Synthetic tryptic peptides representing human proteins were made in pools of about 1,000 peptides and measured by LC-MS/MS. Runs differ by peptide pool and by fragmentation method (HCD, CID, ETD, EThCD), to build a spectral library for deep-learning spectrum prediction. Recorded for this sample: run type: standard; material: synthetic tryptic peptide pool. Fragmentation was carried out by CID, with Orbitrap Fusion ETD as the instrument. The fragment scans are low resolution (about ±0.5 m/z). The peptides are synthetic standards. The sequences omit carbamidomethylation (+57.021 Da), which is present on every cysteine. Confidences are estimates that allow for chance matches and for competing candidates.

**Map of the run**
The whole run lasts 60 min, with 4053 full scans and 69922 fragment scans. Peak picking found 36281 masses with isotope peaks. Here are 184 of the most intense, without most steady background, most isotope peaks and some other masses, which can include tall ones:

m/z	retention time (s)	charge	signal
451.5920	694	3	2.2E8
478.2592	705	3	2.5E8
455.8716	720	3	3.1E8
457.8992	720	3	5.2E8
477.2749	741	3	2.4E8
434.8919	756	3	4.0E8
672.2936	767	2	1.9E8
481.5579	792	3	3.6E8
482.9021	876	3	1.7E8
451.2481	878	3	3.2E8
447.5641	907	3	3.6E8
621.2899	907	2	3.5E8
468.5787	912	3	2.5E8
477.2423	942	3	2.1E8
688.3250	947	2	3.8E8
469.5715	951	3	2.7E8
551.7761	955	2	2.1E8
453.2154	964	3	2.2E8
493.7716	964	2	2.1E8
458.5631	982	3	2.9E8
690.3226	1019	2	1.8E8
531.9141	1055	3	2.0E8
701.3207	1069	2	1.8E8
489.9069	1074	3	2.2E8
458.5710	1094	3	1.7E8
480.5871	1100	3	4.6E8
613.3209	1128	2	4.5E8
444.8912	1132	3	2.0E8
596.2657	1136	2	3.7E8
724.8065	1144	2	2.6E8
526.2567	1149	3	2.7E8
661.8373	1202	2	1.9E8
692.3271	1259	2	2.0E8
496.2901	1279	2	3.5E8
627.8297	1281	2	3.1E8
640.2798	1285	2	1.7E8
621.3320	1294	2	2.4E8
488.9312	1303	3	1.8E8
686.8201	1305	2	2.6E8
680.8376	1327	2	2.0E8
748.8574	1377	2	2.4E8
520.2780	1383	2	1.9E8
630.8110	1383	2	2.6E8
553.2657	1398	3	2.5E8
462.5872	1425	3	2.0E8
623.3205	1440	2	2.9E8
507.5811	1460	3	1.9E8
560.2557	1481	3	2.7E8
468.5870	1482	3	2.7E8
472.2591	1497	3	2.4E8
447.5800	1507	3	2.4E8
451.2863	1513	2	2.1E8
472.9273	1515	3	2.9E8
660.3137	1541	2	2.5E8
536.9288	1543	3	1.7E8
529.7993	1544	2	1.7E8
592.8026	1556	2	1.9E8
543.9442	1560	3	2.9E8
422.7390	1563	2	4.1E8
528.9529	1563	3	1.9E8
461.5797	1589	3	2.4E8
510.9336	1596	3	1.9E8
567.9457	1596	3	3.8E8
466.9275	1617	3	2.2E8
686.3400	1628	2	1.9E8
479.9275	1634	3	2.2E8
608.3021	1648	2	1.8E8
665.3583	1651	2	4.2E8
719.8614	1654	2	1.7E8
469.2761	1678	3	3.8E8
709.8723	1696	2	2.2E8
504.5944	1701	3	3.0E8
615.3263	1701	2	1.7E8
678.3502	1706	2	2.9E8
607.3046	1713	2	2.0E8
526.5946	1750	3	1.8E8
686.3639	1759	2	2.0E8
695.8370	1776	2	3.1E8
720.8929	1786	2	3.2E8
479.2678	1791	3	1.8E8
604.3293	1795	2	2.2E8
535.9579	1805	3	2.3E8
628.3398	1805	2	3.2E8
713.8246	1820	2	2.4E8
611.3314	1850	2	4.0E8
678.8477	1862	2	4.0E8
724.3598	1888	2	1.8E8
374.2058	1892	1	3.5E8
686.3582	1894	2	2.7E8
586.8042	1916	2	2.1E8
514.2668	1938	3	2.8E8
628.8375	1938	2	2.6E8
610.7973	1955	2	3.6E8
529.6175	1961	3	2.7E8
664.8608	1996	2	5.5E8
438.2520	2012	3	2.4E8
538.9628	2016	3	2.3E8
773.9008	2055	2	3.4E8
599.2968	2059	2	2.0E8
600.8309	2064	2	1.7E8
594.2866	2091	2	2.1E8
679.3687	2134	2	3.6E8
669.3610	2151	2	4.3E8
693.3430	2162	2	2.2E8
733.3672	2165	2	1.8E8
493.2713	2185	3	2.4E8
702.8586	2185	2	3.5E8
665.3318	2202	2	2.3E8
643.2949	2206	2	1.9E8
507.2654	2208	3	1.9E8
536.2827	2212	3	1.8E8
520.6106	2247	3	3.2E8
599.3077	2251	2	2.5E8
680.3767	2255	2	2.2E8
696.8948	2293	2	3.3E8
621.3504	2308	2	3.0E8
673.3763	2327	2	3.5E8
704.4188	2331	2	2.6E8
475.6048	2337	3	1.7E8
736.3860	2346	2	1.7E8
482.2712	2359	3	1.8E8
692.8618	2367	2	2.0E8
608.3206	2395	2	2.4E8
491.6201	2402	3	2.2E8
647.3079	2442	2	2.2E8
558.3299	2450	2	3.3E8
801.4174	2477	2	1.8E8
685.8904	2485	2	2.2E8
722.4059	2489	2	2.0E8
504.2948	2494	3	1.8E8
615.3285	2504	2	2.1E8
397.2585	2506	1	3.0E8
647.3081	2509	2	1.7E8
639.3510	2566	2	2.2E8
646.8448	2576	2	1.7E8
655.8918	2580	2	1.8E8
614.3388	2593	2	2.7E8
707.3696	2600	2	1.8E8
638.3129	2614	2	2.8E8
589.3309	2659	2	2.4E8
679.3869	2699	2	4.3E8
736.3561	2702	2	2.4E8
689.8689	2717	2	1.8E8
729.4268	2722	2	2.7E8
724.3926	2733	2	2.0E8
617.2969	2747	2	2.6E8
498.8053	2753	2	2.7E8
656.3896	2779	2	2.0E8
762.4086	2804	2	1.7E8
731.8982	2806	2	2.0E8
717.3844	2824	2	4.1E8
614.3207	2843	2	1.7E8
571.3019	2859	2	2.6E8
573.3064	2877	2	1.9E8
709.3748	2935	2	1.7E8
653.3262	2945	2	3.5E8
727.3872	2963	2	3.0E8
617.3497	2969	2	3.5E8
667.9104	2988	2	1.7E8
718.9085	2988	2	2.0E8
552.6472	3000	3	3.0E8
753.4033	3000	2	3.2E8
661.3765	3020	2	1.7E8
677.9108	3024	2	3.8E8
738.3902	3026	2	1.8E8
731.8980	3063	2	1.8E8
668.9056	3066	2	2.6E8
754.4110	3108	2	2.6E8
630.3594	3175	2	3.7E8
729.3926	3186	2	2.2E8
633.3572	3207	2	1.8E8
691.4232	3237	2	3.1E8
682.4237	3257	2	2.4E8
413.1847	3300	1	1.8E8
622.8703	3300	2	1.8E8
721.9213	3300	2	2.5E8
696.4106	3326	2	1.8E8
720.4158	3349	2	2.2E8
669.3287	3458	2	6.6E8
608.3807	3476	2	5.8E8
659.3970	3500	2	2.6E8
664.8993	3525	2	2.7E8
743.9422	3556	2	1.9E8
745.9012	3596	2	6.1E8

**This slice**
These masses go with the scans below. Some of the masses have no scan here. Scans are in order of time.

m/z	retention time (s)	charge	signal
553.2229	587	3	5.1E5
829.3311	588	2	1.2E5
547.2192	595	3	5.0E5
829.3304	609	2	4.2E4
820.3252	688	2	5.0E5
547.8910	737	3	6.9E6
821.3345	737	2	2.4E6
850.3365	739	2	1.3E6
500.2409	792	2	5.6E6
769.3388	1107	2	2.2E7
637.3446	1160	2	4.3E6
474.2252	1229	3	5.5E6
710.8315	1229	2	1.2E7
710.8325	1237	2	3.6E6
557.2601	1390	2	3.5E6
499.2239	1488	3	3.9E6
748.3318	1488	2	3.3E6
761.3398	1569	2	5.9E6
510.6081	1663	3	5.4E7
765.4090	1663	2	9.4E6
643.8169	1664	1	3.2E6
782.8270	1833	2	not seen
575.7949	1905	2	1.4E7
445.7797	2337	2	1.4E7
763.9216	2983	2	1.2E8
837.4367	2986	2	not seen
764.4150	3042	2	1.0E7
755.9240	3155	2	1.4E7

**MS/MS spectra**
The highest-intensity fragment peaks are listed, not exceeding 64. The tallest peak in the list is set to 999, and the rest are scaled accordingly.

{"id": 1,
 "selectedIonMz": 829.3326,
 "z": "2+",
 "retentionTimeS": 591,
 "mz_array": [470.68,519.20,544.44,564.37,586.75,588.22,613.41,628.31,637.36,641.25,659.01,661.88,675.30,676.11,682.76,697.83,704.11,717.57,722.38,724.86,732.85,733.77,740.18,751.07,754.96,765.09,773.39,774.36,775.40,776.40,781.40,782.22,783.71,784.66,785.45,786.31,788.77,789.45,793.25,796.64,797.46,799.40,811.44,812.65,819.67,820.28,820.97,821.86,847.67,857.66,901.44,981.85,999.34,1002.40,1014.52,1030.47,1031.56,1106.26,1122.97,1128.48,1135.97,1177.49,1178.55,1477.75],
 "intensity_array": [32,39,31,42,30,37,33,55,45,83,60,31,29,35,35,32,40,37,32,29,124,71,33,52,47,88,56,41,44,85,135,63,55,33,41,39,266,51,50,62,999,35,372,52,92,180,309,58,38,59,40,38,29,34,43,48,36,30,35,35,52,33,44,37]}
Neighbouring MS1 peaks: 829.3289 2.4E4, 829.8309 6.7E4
Possible peptides:
1. ERDEENQEM[Oxidation]SSCK: very strong, 99%
Interpreted peaks:
- 628.31: y5
- 641.25: b5-H2O
- 765.09: y12²⁺
- 773.39: b6
- 820.28: precursor-H2O²⁺
- 901.44: b7
- 999.34: y8
- 1030.47: b8
- 1031.56: b8+i
- 1128.48: y9
- 1177.49: b9

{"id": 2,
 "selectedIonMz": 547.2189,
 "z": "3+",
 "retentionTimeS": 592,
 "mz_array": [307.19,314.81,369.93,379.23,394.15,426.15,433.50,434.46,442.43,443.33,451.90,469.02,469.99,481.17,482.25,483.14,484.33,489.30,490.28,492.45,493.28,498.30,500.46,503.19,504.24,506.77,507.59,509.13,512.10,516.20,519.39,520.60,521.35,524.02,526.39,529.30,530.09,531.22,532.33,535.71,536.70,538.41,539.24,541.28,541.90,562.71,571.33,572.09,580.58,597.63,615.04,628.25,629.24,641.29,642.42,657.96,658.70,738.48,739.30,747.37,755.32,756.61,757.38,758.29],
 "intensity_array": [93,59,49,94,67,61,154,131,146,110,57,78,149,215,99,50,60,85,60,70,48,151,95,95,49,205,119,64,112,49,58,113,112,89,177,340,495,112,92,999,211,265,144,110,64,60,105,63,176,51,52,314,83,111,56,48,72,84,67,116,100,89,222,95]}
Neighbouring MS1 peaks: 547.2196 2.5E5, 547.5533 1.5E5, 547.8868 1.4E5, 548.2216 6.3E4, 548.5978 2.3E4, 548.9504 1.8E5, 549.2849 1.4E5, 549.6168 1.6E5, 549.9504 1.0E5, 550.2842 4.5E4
Possible peptides:
1. ERD[Dehydrated]EENQEM[Oxidation]SSCK: very weak, 35%
2. ERDEE[Dehydrated]NQEM[Oxidation]SSCK: very weak, 20%
3. E[Dehydrated]RDEENQEM[Oxidation]SSCK: very weak, 20%
4. ERDE[Dehydrated]ENQEM[Oxidation]SSCK: very weak, 15%
Interpreted peaks under the best match:
- 307.19: y2
- 379.23: y6²⁺
- 394.15: y3
- 442.43: b7²⁺
- 481.17: y4
- 500.46: y8²⁺
- 506.77: b8²⁺
- 628.25: y5
- 641.29: b5
- 642.42: b5+i
- 755.32: b6
- 757.38: y6
- 758.29: y6+i

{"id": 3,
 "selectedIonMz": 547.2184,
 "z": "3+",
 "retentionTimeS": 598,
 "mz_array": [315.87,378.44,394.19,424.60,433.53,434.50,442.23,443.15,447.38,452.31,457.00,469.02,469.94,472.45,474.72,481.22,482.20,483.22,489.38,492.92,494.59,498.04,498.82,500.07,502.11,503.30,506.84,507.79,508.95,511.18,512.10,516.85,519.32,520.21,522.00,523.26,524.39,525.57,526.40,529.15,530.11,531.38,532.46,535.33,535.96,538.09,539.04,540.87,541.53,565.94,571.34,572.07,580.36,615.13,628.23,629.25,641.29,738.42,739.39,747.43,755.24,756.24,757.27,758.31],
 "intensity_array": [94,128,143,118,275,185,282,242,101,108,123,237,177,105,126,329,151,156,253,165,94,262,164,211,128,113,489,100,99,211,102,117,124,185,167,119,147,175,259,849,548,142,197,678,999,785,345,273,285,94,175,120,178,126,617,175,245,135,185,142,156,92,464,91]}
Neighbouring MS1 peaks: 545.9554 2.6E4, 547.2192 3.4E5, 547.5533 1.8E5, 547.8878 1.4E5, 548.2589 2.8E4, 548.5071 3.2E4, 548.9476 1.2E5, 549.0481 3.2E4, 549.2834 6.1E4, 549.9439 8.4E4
Possible peptides:
1. ERD[Dehydrated]EENQEM[Oxidation]SSCK: weak, 40%
2. ERDEE[Dehydrated]NQEM[Oxidation]SSCK: very weak, 20%
3. E[Dehydrated]RDEENQEM[Oxidation]SSCK: very weak, 15%
4. ERDE[Dehydrated]ENQEM[Oxidation]SSCK: very weak, 15%
Interpreted peaks under the best match:
- 378.44: b6²⁺
- 394.19: y3
- 442.23: b7²⁺
- 481.22: y4
- 506.84: b8²⁺
- 580.36: b9²⁺
- 628.23: y5
- 641.29: b5
- 755.24: b6
- 756.24: b6+i
- 757.27: y6
- 758.31: y6+i

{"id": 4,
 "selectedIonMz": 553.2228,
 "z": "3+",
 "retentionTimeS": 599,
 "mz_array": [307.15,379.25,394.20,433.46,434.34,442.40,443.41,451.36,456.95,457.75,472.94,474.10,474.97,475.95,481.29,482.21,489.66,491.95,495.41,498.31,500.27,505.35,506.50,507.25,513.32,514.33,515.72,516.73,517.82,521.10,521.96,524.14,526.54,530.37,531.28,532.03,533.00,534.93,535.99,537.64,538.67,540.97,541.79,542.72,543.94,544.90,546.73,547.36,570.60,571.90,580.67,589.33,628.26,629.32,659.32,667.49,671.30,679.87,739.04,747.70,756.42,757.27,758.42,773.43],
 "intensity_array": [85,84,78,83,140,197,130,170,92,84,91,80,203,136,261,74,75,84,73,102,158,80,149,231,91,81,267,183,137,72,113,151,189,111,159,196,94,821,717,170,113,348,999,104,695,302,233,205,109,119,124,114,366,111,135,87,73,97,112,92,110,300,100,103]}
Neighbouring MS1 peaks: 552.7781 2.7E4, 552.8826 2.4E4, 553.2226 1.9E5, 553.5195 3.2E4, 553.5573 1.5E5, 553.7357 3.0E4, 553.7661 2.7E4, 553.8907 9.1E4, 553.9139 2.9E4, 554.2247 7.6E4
Possible peptides:
1. ERDEENQEM[Oxidation]SSCK: very strong, 99%
Interpreted peaks:
- 307.15: y2
- 379.25: y6²⁺
- 394.20: y3
- 451.36: b7²⁺
- 481.29: y4
- 482.21: y4+i
- 500.27: y8²⁺
- 515.72: b8²⁺
- 530.37: b4
- 589.33: b9²⁺
- 628.26: y5
- 659.32: b5
- 757.27: y6
- 758.42: y6+i
- 773.43: b6

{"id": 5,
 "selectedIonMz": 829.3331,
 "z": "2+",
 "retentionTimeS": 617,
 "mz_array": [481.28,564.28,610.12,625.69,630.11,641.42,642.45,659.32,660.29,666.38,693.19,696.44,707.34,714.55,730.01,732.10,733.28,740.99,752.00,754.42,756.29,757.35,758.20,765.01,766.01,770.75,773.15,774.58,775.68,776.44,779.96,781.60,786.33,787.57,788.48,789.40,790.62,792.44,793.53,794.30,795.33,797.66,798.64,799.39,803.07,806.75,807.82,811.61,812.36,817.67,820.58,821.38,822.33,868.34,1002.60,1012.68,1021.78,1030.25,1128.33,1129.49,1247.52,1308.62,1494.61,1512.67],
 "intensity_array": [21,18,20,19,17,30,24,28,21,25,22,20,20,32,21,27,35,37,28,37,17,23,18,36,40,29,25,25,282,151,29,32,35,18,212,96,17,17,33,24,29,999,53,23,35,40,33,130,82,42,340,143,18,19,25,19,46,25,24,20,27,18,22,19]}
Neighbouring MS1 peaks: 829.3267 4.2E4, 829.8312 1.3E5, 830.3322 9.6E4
The same precursor as scan 1 and at about the same time. Recurring here: that scan's b6, b8, y9 and y12²⁺.
Possible peptides:
1. ERDEENQEM[Oxidation]SSCK: strong, 90%
Interpreted peaks:
- 481.28: y4
- 641.42: b5-H2O
- 659.32: b5
- 757.35: y6
- 765.01: y12²⁺
- 773.15: b6
- 820.58: precursor-H2O²⁺
- 1030.25: b8
- 1128.33: y9
- 1129.49: y9+i
- 1247.52: b10-NH3
- 1494.61: b12-NH3

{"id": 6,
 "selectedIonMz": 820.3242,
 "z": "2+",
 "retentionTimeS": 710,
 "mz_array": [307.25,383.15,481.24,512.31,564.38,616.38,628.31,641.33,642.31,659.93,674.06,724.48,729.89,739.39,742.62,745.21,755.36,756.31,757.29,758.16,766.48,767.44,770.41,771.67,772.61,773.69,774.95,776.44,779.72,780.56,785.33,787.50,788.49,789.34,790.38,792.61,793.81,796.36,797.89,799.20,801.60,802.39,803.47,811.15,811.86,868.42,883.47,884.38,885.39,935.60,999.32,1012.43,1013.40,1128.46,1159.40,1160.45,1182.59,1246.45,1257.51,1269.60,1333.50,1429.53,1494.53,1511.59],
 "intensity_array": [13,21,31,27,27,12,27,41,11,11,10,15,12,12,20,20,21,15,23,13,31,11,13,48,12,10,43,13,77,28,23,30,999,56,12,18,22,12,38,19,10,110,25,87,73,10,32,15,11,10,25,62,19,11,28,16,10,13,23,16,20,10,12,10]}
Relative to scan 4, this peptide measures about 18.01 Da lighter. Recurring here: that scan's y4, y5 and y6. Shifted by that mass: scan 4's b4 to 512.31, b5 to 641.33, b6 to 755.36.
Possible peptides:
1. ERD[Dehydrated]EENQEM[Oxidation]SSCK: weak, 50%
2. E[Dehydrated]RDEENQEM[Oxidation]SSCK: very weak, 30%
Interpreted peaks under the best match:
- 383.15: b3
- 481.24: y4
- 512.31: b4
- 628.31: y5
- 641.33: b5
- 642.31: b5+i
- 755.36: b6
- 757.29: y6
- 758.16: y6+i
- 811.15: precursor-H2O²⁺
- 883.47: b7
- 884.38: b7+i
- 999.32: y8
- 1012.43: b8
- 1013.40: b8+i
- 1159.40: b9
- 1160.45: b9+i
- 1257.51: y10
- 1333.50: b11

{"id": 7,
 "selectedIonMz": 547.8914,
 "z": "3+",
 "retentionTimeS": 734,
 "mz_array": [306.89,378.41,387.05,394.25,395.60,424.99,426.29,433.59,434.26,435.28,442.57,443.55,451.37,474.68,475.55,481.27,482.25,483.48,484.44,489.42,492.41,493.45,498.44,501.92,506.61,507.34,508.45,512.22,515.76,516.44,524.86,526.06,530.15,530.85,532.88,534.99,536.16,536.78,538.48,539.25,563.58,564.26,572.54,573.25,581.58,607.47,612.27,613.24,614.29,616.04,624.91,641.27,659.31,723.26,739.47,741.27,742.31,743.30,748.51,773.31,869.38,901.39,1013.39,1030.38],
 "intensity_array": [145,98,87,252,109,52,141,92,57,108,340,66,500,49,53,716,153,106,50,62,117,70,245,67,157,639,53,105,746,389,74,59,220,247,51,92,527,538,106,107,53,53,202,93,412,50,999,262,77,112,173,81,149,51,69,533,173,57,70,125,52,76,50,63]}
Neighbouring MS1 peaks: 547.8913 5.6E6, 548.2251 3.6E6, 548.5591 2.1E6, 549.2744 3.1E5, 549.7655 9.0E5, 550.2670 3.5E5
Compared with scan 4, this peptide measures about 15.99 Da lighter. Recurring here: that scan's b4, b5, b6, b7²⁺, b8²⁺, y3 and y4. Moved by the same mass, divided by the ion's charge: that scan's b9²⁺ to 581.58, y5 to 612.27, y6 to 741.27, y8²⁺ to 492.41.
Possible peptides:
1. ERDEENQEMSSCK: very strong, 99%
Interpreted peaks:
- 306.89: y5²⁺
- 378.41: b6-H2O²⁺
- 387.05: b6²⁺
- 394.25: y3
- 426.29: y7-H2O²⁺
- 435.28: y7²⁺
- 451.37: b7²⁺
- 481.27: y4
- 482.25: y4+i
- 492.41: y8²⁺
- 512.22: b4-H2O
- 515.76: b8²⁺
- 530.15: b4
- 581.58: b9²⁺
- 612.27: y5
- 613.24: y5+i
- 624.91: b10²⁺
- 641.27: b5-H2O
- 659.31: b5
- 723.26: y6-H2O
- 741.27: y6
- 742.31: y6+i
- 773.31: b6
- 869.38: y7
- 901.39: b7
- 1013.39: b8-NH3
- 1030.38: b8

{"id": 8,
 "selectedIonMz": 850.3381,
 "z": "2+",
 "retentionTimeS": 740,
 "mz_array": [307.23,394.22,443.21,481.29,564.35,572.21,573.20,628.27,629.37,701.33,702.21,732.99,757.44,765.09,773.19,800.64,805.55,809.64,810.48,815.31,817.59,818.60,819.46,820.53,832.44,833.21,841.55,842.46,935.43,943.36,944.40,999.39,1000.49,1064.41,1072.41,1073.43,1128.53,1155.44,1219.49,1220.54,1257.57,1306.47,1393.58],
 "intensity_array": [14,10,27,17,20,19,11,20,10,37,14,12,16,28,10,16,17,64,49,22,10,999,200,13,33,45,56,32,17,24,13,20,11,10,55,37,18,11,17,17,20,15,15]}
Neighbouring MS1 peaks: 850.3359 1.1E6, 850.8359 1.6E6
Compared with scan 5, this peptide measures about 42.01 Da heavier. Shared peaks include that scan's y12²⁺. Moved by the same mass: scan 5's b5 to 701.33, b6 to 815.31, b8 to 1072.41.
Possible peptides:
1. [Acetyl]-ERDEENQEM[Oxidation]SSCK: strong, 85%
Interpreted peaks:
- 394.22: y3
- 443.21: b3
- 628.27: y5
- 629.37: y5+i
- 701.33: b5
- 702.21: b5+i
- 765.09: y12²⁺
- 815.31: b6
- 841.55: precursor-H2O²⁺
- 943.36: b7
- 944.40: b7+i
- 999.39: y8
- 1000.49: y8+i
- 1072.41: b8
- 1073.43: b8+i
- 1219.49: b9
- 1306.47: b10
- 1393.58: b11

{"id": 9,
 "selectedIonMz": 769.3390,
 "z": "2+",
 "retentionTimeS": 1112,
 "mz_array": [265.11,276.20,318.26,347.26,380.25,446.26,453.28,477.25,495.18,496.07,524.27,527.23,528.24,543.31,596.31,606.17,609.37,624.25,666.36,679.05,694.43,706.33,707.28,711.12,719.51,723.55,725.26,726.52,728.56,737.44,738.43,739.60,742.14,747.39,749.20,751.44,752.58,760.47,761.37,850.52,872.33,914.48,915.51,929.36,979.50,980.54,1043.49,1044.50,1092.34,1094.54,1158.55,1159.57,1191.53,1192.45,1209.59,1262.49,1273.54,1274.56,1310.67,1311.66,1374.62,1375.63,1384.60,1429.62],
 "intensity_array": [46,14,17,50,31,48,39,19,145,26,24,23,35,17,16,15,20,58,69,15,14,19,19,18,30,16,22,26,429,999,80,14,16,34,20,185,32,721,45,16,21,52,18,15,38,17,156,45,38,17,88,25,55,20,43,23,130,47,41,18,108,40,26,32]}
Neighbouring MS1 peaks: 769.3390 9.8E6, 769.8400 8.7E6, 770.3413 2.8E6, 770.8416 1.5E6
Possible peptides:
1. [Delta:H(2)C(2)]-HTDDEM[Oxidation]TGYVATR: strong, 85%
Interpreted peaks:
- 265.11: b2
- 276.20: y2
- 347.26: y3
- 380.25: b3
- 446.26: y4
- 495.18: b4
- 496.07: b4+i
- 609.37: y5
- 624.25: b5
- 666.36: y6
- 760.47: precursor-H2O²⁺
- 872.33: b7
- 914.48: y8
- 915.51: y8+i
- 929.36: b8
- 1043.49: y9
- 1044.50: y9+i
- 1092.34: b9
- 1158.55: y10
- 1159.57: y10+i
- 1191.53: b10
- 1192.45: b10+i
- 1262.49: b11
- 1273.54: y11
- 1274.56: y11+i
- 1374.62: y12
- 1375.63: y12+i

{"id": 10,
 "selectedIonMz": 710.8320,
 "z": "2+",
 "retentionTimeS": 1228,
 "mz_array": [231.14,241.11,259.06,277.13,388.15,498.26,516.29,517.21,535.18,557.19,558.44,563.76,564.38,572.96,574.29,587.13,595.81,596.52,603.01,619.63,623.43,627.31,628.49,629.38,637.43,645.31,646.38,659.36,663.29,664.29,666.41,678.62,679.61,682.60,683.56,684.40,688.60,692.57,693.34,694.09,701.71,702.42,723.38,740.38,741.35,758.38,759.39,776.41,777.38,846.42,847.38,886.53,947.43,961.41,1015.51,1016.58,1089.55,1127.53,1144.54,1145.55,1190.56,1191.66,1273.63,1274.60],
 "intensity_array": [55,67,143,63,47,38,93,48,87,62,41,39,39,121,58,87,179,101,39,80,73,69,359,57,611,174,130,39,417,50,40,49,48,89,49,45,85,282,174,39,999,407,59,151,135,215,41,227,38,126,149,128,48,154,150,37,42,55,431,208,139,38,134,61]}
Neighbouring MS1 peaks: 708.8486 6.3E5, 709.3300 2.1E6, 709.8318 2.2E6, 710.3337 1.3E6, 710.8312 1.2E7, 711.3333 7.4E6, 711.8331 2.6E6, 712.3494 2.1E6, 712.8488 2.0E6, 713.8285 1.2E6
Possible peptides:
1. TETQNALKEEEE: very strong, 99%
Interpreted peaks:
- 231.14: b2
- 259.06: y2-H2O
- 277.13: y2
- 388.15: y3-H2O
- 535.18: y4
- 557.19: b5-NH3
- 572.96: b10²⁺
- 574.29: b5
- 595.81: y10²⁺
- 627.31: b6-H2O
- 628.49: b11-H2O²⁺
- 637.43: b11²⁺
- 645.31: b6
- 663.29: y5
- 664.29: y5+i
- 701.71: precursor-H2O²⁺
- 740.38: b7-H2O
- 758.38: b7
- 776.41: y6
- 777.38: y6+i
- 847.38: y7
- 886.53: b8
- 961.41: y8
- 1015.51: b9
- 1016.58: b9+i
- 1089.55: y9
- 1127.53: b10-NH3
- 1144.54: b10
- 1145.55: b10+i
- 1190.56: y10
- 1191.66: y10+i
- 1273.63: b11
- 1274.60: b11+i

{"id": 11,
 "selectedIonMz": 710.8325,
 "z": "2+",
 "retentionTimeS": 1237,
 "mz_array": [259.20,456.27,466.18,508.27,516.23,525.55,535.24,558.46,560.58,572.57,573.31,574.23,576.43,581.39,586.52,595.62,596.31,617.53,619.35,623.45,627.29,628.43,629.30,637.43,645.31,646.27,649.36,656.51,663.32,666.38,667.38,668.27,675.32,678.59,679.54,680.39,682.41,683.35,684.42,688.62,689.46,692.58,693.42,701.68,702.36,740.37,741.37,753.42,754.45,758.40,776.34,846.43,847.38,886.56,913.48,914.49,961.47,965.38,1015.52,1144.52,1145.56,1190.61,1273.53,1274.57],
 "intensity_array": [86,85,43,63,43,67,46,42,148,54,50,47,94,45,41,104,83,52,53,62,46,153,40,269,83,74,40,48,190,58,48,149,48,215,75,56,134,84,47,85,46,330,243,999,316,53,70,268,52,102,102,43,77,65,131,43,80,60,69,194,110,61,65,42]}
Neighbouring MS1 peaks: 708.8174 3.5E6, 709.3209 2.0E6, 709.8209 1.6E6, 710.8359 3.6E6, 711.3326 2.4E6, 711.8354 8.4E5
Same precursor as scan 10 and at about the same time. The peaks in common include scan 10's b11, b11²⁺, y4, y5, y6, y7, y8 and y10.
Possible peptides:
1. TETQNALKEEEE: very strong, 99%
Interpreted peaks:
- 535.24: y4
- 574.23: b5
- 627.29: b6-H2O
- 628.43: b11-H2O²⁺ or b6-NH3
- 637.43: b11²⁺
- 645.31: b6
- 663.32: y5
- 701.68: precursor-H2O²⁺
- 740.37: b7-H2O
- 741.37: b7-NH3
- 758.40: b7
- 776.34: y6
- 847.38: y7
- 886.56: b8
- 961.47: y8
- 1015.52: b9
- 1144.52: b10
- 1145.56: b10+i
- 1190.61: y10
- 1273.53: b11
- 1274.57: b11+i

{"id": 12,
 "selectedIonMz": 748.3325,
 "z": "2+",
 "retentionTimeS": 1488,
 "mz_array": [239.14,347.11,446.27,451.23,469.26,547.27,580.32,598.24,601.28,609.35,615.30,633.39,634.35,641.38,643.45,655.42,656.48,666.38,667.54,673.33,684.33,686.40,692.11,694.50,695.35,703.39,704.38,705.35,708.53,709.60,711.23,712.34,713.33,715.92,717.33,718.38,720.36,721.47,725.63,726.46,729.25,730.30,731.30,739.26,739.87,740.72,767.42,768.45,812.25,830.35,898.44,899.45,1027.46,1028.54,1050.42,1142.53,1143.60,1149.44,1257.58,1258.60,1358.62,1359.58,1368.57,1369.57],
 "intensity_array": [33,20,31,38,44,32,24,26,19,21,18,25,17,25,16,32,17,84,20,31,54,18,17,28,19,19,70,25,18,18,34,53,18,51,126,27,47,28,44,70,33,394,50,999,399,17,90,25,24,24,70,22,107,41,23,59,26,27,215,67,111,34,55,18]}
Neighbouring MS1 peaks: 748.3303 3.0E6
Compared with scan 9, the neutral mass is about 42.01 Da lighter. Recurring here: that scan's y4, y5 and y6. Moved by the same mass: that scan's b7 to 830.35, b9 to 1050.42, b10 to 1149.44.
Possible peptides:
1. HTDDEMTGYVATR: very strong, 99%
Interpreted peaks:
- 239.14: b2
- 446.27: y4
- 451.23: b4-H2O
- 469.26: b4
- 580.32: b5-H2O
- 598.24: b5
- 609.35: y5
- 666.38: y6
- 667.54: y6+i
- 711.23: b6-H2O
- 729.25: b6
- 739.26: precursor-H2O²⁺
- 767.42: y7
- 768.45: y7+i
- 812.25: b7-H2O
- 830.35: b7
- 898.44: y8
- 899.45: y8+i
- 1027.46: y9
- 1028.54: y9+i
- 1050.42: b9
- 1142.53: y10
- 1143.60: y10+i
- 1149.44: b10
- 1257.58: y11
- 1258.60: y11+i
- 1358.62: y12
- 1359.58: y12+i

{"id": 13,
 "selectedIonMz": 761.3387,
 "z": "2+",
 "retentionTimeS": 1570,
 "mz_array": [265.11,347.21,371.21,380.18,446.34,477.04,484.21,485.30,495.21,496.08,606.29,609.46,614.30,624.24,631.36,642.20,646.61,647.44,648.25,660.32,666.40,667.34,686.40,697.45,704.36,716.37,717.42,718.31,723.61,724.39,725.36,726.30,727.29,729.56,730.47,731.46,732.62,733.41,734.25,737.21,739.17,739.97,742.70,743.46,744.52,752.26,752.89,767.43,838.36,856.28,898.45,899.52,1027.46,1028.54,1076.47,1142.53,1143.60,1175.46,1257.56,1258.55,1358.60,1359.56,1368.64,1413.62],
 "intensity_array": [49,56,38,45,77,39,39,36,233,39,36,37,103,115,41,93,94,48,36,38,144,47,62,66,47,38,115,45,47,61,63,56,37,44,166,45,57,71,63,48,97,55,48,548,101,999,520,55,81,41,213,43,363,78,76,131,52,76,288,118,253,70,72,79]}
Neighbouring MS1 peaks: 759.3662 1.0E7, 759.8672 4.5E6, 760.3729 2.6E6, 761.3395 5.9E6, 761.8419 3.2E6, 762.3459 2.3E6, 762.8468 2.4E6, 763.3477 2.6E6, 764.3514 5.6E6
Compared with scan 9, this peptide measures about 16.00 Da lighter. Recurring here: scan 9's b2, b3, b4, b5, y3, y4, y5 and y6. Shifted by that mass: scan 9's b7 to 856.28, b9 to 1076.47, b10 to 1175.46, y8 to 898.45, y9 to 1027.46.
Possible peptides:
1. [Delta:H(2)C(2)]-HTDDEMTGYVATR: strong, 85%
Interpreted peaks:
- 265.11: b2
- 347.21: y3
- 380.18: b3
- 446.34: y4
- 495.21: b4
- 496.08: b4+i
- 606.29: b5-H2O
- 609.46: y5
- 624.24: b5
- 666.40: y6
- 667.34: y6+i
- 737.21: b6-H2O
- 752.26: precursor-H2O²⁺
- 767.43: y7
- 838.36: b7-H2O
- 856.28: b7
- 898.45: y8
- 899.52: y8+i
- 1027.46: y9
- 1028.54: y9+i
- 1076.47: b9
- 1142.53: y10
- 1143.60: y10+i
- 1175.46: b10
- 1257.56: y11
- 1258.55: y11+i
- 1358.60: y12
- 1359.56: y12+i

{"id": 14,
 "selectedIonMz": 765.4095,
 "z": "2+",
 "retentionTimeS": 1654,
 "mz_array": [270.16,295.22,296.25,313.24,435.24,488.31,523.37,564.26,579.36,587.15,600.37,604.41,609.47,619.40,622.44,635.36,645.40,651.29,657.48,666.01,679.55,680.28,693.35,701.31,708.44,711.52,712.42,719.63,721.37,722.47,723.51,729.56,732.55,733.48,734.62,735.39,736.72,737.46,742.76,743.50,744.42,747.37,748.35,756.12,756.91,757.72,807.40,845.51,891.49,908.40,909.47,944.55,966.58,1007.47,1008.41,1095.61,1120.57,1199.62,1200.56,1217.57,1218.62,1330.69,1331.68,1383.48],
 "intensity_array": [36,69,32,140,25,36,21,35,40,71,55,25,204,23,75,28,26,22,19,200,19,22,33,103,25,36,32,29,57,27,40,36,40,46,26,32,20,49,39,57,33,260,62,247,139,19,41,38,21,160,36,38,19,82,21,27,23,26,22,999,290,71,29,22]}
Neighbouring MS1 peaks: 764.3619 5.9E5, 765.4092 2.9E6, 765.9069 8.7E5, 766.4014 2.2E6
Possible peptides:
1. AKIPLVTNEECQK: very strong, 99%
Interpreted peaks:
- 295.22: b3-H2O
- 313.24: b3
- 435.24: y3
- 523.37: b5
- 564.26: y4
- 604.41: b6-H2O
- 609.47: y10²⁺
- 622.44: b6
- 666.01: y11²⁺
- 693.35: y5
- 723.51: b7
- 756.12: precursor-H2O²⁺
- 807.40: y6
- 908.40: y7
- 909.47: y7+i
- 966.58: b9
- 1007.47: y8
- 1008.41: y8+i
- 1095.61: b10
- 1120.57: y9
- 1199.62: y10-H2O
- 1217.57: y10
- 1218.62: y10+i
- 1330.69: y11
- 1331.68: y11+i

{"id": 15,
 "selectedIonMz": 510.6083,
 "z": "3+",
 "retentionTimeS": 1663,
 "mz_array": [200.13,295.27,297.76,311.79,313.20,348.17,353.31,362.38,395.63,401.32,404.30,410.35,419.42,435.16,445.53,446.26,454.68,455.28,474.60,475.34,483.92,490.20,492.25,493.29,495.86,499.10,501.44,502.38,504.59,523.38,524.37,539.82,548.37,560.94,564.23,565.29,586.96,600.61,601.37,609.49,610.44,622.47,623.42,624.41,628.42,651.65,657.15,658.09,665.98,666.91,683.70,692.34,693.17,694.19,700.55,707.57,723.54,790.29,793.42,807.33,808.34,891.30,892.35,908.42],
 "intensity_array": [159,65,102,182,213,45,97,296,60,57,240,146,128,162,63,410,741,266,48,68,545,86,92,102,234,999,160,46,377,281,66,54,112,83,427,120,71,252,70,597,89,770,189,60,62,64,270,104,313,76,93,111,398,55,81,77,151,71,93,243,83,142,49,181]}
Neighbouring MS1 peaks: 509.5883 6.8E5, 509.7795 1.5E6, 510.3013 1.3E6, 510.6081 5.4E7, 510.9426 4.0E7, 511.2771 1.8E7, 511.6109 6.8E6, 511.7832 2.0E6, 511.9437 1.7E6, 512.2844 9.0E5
Same neutral mass as scan 14, in a different charge state and at about the same time. Shared peaks include scan 14's b7, y3, y4, y5, y6, y7, y10²⁺ and y11²⁺.
Possible peptides:
1. AKIPLVTNEECQK: very strong, 99%
Interpreted peaks:
- 200.13: b2
- 295.27: b3-H2O
- 311.79: b6²⁺
- 313.20: b3
- 353.31: b7-H2O²⁺
- 362.38: b7²⁺
- 404.30: y6²⁺
- 410.35: b4 or b8-H2O²⁺
- 419.42: b8²⁺
- 435.16: y3
- 454.68: y7²⁺
- 483.92: b9²⁺
- 523.38: b5
- 524.37: b5+i
- 548.37: b10²⁺
- 560.94: y9²⁺
- 564.23: y4
- 565.29: y4+i
- 609.49: y10²⁺
- 622.47: b6
- 623.42: b6+i
- 628.42: b11²⁺
- 665.98: y11²⁺
- 692.34: b12²⁺
- 693.17: y5
- 694.19: y5+i
- 723.54: b7
- 790.29: y6-NH3
- 807.33: y6
- 808.34: y6+i
- 891.30: y7-NH3
- 892.35: y7-NH3+i
- 908.42: y7

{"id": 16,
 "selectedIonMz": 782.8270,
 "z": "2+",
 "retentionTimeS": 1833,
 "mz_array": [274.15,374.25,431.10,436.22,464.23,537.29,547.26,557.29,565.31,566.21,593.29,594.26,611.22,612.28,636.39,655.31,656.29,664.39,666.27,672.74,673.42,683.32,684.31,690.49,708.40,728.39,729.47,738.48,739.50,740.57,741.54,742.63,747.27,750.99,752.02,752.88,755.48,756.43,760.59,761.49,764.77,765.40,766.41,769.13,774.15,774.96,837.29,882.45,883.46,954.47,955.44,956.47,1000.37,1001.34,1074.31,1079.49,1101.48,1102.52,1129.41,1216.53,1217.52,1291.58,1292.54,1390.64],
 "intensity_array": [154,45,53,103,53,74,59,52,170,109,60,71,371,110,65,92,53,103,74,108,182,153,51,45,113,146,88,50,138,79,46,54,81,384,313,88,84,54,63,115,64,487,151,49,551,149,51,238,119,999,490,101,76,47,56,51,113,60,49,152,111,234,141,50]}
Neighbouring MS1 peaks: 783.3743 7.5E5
Possible peptides:
1. GYQDM[Oxidation]PEYENFR: very strong, 99%
Interpreted peaks:
- 436.22: y3
- 464.23: b4
- 547.26: y4-H2O
- 565.31: y4
- 593.29: b5-H2O
- 594.26: b5-NH3
- 611.22: b5
- 612.28: b5+i
- 672.74: y10²⁺
- 708.40: b6
- 728.39: y5
- 729.47: y5+i
- 774.15: precursor-H2O²⁺
- 837.29: b7
- 954.47: y7
- 955.44: y7+i
- 1000.37: b8
- 1001.34: b8+i
- 1101.48: y8
- 1102.52: y8+i
- 1129.41: b9
- 1216.53: y9
- 1217.52: y9+i
- 1390.64: b11

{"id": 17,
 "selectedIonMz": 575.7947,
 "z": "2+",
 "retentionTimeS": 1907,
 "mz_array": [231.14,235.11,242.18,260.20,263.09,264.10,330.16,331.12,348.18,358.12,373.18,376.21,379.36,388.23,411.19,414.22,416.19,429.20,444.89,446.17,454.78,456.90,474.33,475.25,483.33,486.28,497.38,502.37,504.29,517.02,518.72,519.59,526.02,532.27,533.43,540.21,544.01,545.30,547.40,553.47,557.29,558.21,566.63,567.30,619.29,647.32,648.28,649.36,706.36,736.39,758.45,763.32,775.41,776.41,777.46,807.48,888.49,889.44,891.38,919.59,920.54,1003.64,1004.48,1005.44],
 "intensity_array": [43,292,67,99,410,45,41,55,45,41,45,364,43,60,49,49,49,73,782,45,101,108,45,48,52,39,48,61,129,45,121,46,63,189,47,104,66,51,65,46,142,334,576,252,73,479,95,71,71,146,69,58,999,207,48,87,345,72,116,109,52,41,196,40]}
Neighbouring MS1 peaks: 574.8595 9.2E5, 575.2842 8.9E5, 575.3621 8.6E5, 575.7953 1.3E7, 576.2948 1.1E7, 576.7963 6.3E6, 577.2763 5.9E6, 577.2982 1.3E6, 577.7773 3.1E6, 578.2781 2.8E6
Possible peptides:
1. DFIQDSGQIK: very strong, 99%
Interpreted peaks:
- 235.11: a2
- 242.18: y2-H2O
- 260.20: y2
- 263.09: b2
- 348.18: a3
- 358.12: b3-H2O
- 376.21: b3
- 388.23: y3
- 444.89: y8²⁺
- 486.28: b4-H2O
- 504.29: b4
- 532.27: y5
- 533.43: y5+i
- 566.63: precursor-H2O²⁺
- 619.29: b5
- 647.32: y6
- 648.28: y6+i
- 706.36: b6
- 758.45: y7-NH3
- 763.32: b7
- 775.41: y7
- 776.41: y7+i
- 888.49: y8
- 889.44: y8+i
- 891.38: b8
- 1004.48: b9
- 1005.44: b9+i

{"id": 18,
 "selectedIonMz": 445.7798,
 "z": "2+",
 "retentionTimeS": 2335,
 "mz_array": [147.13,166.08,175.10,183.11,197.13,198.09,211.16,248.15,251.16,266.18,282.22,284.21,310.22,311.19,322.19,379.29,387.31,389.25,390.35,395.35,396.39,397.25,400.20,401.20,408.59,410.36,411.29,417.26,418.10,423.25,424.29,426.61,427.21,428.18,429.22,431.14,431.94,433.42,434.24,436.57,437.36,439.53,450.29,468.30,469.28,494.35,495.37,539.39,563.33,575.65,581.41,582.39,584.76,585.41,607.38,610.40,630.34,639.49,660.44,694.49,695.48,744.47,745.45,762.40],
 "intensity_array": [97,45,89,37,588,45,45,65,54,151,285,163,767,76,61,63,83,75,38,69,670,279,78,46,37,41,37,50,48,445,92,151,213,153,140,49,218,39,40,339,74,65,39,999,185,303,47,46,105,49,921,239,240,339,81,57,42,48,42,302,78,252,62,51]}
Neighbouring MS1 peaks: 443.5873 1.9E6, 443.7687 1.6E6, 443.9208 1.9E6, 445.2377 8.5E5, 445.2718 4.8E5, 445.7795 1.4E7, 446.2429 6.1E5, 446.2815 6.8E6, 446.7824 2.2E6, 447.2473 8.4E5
Possible peptides:
1. VPLLPSHK: very strong, 99%
Interpreted peaks:
- 147.13: y1
- 197.13: b2
- 266.18: y2-H2O
- 282.22: a3
- 284.21: y2
- 310.22: b3
- 387.31: y7-H2O²⁺
- 395.35: a4
- 396.39: y7²⁺
- 423.25: b4
- 424.29: b4+i
- 436.57: precursor-H2O²⁺
- 450.29: y4-H2O
- 468.30: y4
- 469.28: y4+i
- 563.33: y5-H2O
- 581.41: y5
- 582.39: y5+i
- 607.38: b6
- 694.49: y6
- 695.48: y6+i
- 744.47: b7
- 745.45: b7+i

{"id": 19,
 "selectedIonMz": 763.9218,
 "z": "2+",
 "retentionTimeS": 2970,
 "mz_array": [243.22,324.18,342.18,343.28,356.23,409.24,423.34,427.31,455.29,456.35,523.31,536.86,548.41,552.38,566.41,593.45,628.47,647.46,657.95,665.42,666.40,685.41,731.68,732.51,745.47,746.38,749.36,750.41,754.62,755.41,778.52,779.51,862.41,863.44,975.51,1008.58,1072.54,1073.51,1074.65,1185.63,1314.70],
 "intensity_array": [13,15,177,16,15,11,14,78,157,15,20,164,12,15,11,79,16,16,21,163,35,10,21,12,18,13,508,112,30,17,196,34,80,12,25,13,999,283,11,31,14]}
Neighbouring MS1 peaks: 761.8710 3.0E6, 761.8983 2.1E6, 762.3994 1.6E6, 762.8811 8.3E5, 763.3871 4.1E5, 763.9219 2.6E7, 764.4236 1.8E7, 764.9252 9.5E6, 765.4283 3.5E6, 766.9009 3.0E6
Possible peptides:
1. VLEIPLLPENSM[Oxidation]R: very strong, 99%
Interpreted peaks:
- 342.18: b3
- 427.31: a4
- 455.29: b4
- 456.35: b4+i
- 536.86: y9²⁺
- 552.38: b5
- 593.45: y10²⁺
- 657.95: y11²⁺
- 665.42: b6
- 666.40: b6+i
- 749.36: y6
- 750.41: y6+i
- 778.52: b7
- 779.51: b7+i
- 862.41: y7
- 863.44: y7+i
- 975.51: y8
- 1072.54: y9
- 1073.51: y9+i
- 1185.63: y10

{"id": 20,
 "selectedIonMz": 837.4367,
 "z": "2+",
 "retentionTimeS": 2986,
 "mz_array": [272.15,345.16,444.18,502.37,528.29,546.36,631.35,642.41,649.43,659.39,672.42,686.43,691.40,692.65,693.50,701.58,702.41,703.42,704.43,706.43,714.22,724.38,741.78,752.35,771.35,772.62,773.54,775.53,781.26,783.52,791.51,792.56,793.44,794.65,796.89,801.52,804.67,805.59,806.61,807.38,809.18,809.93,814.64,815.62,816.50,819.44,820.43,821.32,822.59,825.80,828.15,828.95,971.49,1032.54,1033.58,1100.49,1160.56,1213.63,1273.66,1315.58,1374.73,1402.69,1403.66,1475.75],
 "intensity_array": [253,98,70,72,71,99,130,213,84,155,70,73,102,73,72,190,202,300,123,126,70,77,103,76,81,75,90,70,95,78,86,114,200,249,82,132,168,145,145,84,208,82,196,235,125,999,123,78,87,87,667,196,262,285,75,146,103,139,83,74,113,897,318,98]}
Possible peptides:
1. [Acetyl]-RYVLEEAEQLEPR: strong, 85%
Interpreted peaks:
- 272.15: y2
- 345.16: b2-NH3
- 444.18: b3-NH3
- 546.36: a4
- 642.41: y5
- 686.43: b5-NH3
- 703.42: b5
- 704.43: b5+i
- 771.35: y6
- 828.15: precursor-H2O²⁺
- 971.49: y8
- 1032.54: b8
- 1033.58: b8+i
- 1100.49: y9
- 1160.56: b9
- 1213.63: y10
- 1273.66: b10
- 1374.73: a11
- 1402.69: b11
- 1403.66: b11+i
- 1475.75: y12

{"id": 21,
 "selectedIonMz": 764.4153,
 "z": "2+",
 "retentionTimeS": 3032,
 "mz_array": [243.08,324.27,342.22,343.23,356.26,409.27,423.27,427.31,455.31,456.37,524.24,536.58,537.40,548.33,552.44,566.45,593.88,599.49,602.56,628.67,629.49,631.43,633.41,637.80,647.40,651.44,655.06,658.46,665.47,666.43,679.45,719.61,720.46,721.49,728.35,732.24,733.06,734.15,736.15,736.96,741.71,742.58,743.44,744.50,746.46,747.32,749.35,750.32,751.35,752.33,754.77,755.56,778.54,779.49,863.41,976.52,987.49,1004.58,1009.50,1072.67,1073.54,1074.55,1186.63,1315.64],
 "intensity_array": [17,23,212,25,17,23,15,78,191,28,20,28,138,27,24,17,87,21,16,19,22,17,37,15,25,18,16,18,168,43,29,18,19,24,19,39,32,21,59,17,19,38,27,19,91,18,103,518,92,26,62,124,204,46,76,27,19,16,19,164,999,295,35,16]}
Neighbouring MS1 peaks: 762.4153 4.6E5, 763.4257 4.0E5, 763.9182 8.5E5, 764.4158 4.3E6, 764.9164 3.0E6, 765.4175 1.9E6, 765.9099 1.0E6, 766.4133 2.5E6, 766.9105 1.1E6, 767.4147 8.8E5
Compared with scan 19, the neutral mass is about 0.99 Da heavier. Recurring here: scan 19's b3, b4, b5, b6, b7 and y10²⁺.
Possible peptides:
1. VLEIPLLPEN[Deamidated]SM[Oxidation]R: very strong, 98%
Interpreted peaks:
- 324.27: b3-H2O
- 342.22: b3
- 409.27: y3
- 427.31: a4
- 455.31: b4
- 456.37: b4+i
- 524.24: y4
- 537.40: y9²⁺
- 552.44: b5
- 593.88: y10²⁺
- 647.40: b6-H2O
- 665.47: b6
- 666.43: b6+i
- 732.24: y6-H2O
- 750.32: y6
- 751.35: y6+i
- 755.56: precursor-H2O²⁺
- 778.54: b7
- 779.49: b7+i
- 863.41: y7
- 976.52: y8
- 1004.58: b9
- 1073.54: y9
- 1074.55: y9+i
- 1186.63: y10

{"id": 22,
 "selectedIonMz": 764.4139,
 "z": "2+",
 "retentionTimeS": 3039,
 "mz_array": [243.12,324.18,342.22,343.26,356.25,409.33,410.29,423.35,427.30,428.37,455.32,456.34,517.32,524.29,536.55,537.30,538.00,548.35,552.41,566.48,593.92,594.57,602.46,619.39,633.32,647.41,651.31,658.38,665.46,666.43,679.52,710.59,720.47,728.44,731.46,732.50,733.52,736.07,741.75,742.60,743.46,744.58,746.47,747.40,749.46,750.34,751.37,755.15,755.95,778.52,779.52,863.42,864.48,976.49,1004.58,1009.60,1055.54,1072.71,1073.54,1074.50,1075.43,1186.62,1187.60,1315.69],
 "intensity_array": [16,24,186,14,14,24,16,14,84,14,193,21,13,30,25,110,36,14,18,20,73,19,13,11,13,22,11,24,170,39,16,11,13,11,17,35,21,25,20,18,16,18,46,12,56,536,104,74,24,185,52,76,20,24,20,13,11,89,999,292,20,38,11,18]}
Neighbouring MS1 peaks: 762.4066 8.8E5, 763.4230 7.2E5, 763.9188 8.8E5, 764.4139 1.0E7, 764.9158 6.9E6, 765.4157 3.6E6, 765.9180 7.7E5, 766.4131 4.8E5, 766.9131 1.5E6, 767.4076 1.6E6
Same precursor as scan 21 and at about the same time. Shared peaks include scan 21's y3, y6, y7, y8, y9, y9²⁺, y10 and y10²⁺.
Possible peptides:
1. VLEIPLLPEN[Deamidated]SM[Oxidation]R: strong, 95%
Interpreted peaks:
- 324.18: b3-H2O
- 342.22: b3
- 409.33: y3
- 427.30: a4
- 455.32: b4
- 456.34: b4+i
- 537.30: y9²⁺
- 593.92: y10²⁺
- 647.41: b6-H2O
- 658.38: y11²⁺
- 665.46: b6
- 666.43: b6+i
- 750.34: y6
- 751.37: y6+i
- 778.52: b7
- 779.52: b7+i
- 863.42: y7
- 864.48: y7+i
- 976.49: y8
- 1004.58: b9
- 1073.54: y9
- 1074.50: y9+i
- 1186.62: y10
- 1187.60: y10+i

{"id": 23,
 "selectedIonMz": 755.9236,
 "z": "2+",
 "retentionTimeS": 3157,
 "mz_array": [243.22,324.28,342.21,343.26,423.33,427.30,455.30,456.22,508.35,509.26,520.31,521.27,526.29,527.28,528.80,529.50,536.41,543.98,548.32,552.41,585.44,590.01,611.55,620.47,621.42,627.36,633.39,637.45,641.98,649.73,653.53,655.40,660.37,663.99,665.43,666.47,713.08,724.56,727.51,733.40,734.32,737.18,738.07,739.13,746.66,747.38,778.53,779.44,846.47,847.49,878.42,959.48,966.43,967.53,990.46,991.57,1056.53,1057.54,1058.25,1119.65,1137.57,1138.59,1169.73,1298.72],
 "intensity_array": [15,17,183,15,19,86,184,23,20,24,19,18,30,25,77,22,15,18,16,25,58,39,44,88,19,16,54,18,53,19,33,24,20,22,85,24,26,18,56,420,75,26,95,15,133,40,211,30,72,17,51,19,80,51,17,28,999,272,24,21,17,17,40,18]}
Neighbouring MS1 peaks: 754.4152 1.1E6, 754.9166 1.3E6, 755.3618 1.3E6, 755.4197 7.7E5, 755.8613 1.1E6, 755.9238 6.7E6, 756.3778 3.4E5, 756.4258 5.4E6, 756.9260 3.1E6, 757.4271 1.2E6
Against scan 19, the neutral mass is about 16.00 Da lighter. Shared peaks include scan 19's b3, b4, b5, b6 and b7. Shifted by that mass, divided by the ion's charge: that scan's y6 to 733.40, y7 to 846.47, y9 to 1056.53, y9²⁺ to 528.80, y10 to 1169.73.
Possible peptides:
1. VLEIPLLPENSMR: very strong, 99%
Interpreted peaks:
- 342.21: b3
- 427.30: a4
- 455.30: b4
- 456.22: b4+i
- 528.80: y9²⁺
- 552.41: b5
- 585.44: y10²⁺
- 665.43: b6
- 666.47: b6+i
- 733.40: y6
- 734.32: y6+i
- 746.66: precursor-H2O²⁺
- 778.53: b7
- 779.44: b7+i
- 846.47: y7
- 847.49: y7+i
- 1056.53: y9
- 1057.54: y9+i
- 1169.73: y10

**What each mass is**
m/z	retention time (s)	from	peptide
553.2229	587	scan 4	ERDEENQEM[Oxidation]SSCK
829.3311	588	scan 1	ERDEENQEM[Oxidation]SSCK
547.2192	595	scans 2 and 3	ERD[Dehydrated]EENQEM[Oxidation]SSCK (site uncertain)
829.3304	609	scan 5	ERDEENQEM[Oxidation]SSCK
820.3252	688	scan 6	ERD[Dehydrated]EENQEM[Oxidation]SSCK (site uncertain)
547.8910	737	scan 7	ERDEENQEMSSCK
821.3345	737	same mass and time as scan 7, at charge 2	ERDEENQEMSSCK
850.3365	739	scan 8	[Acetyl]-ERDEENQEM[Oxidation]SSCK
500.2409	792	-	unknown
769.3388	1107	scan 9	[Delta:H(2)C(2)]-HTDDEM[Oxidation]TGYVATR
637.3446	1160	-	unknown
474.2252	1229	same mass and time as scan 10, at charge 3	TETQNALKEEEE
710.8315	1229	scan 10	TETQNALKEEEE
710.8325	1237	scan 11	TETQNALKEEEE
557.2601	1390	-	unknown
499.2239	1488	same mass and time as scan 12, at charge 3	HTDDEMTGYVATR
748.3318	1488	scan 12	HTDDEMTGYVATR
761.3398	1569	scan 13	[Delta:H(2)C(2)]-HTDDEMTGYVATR
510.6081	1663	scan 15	AKIPLVTNEECQK
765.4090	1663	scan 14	AKIPLVTNEECQK
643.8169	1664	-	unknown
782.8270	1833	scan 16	GYQDM[Oxidation]PEYENFR
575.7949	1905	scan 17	DFIQDSGQIK
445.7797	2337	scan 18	VPLLPSHK
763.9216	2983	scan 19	VLEIPLLPENSM[Oxidation]R
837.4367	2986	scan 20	[Acetyl]-RYVLEEAEQLEPR
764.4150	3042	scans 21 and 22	VLEIPLLPEN[Deamidated]SM[Oxidation]R
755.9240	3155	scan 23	VLEIPLLPENSMR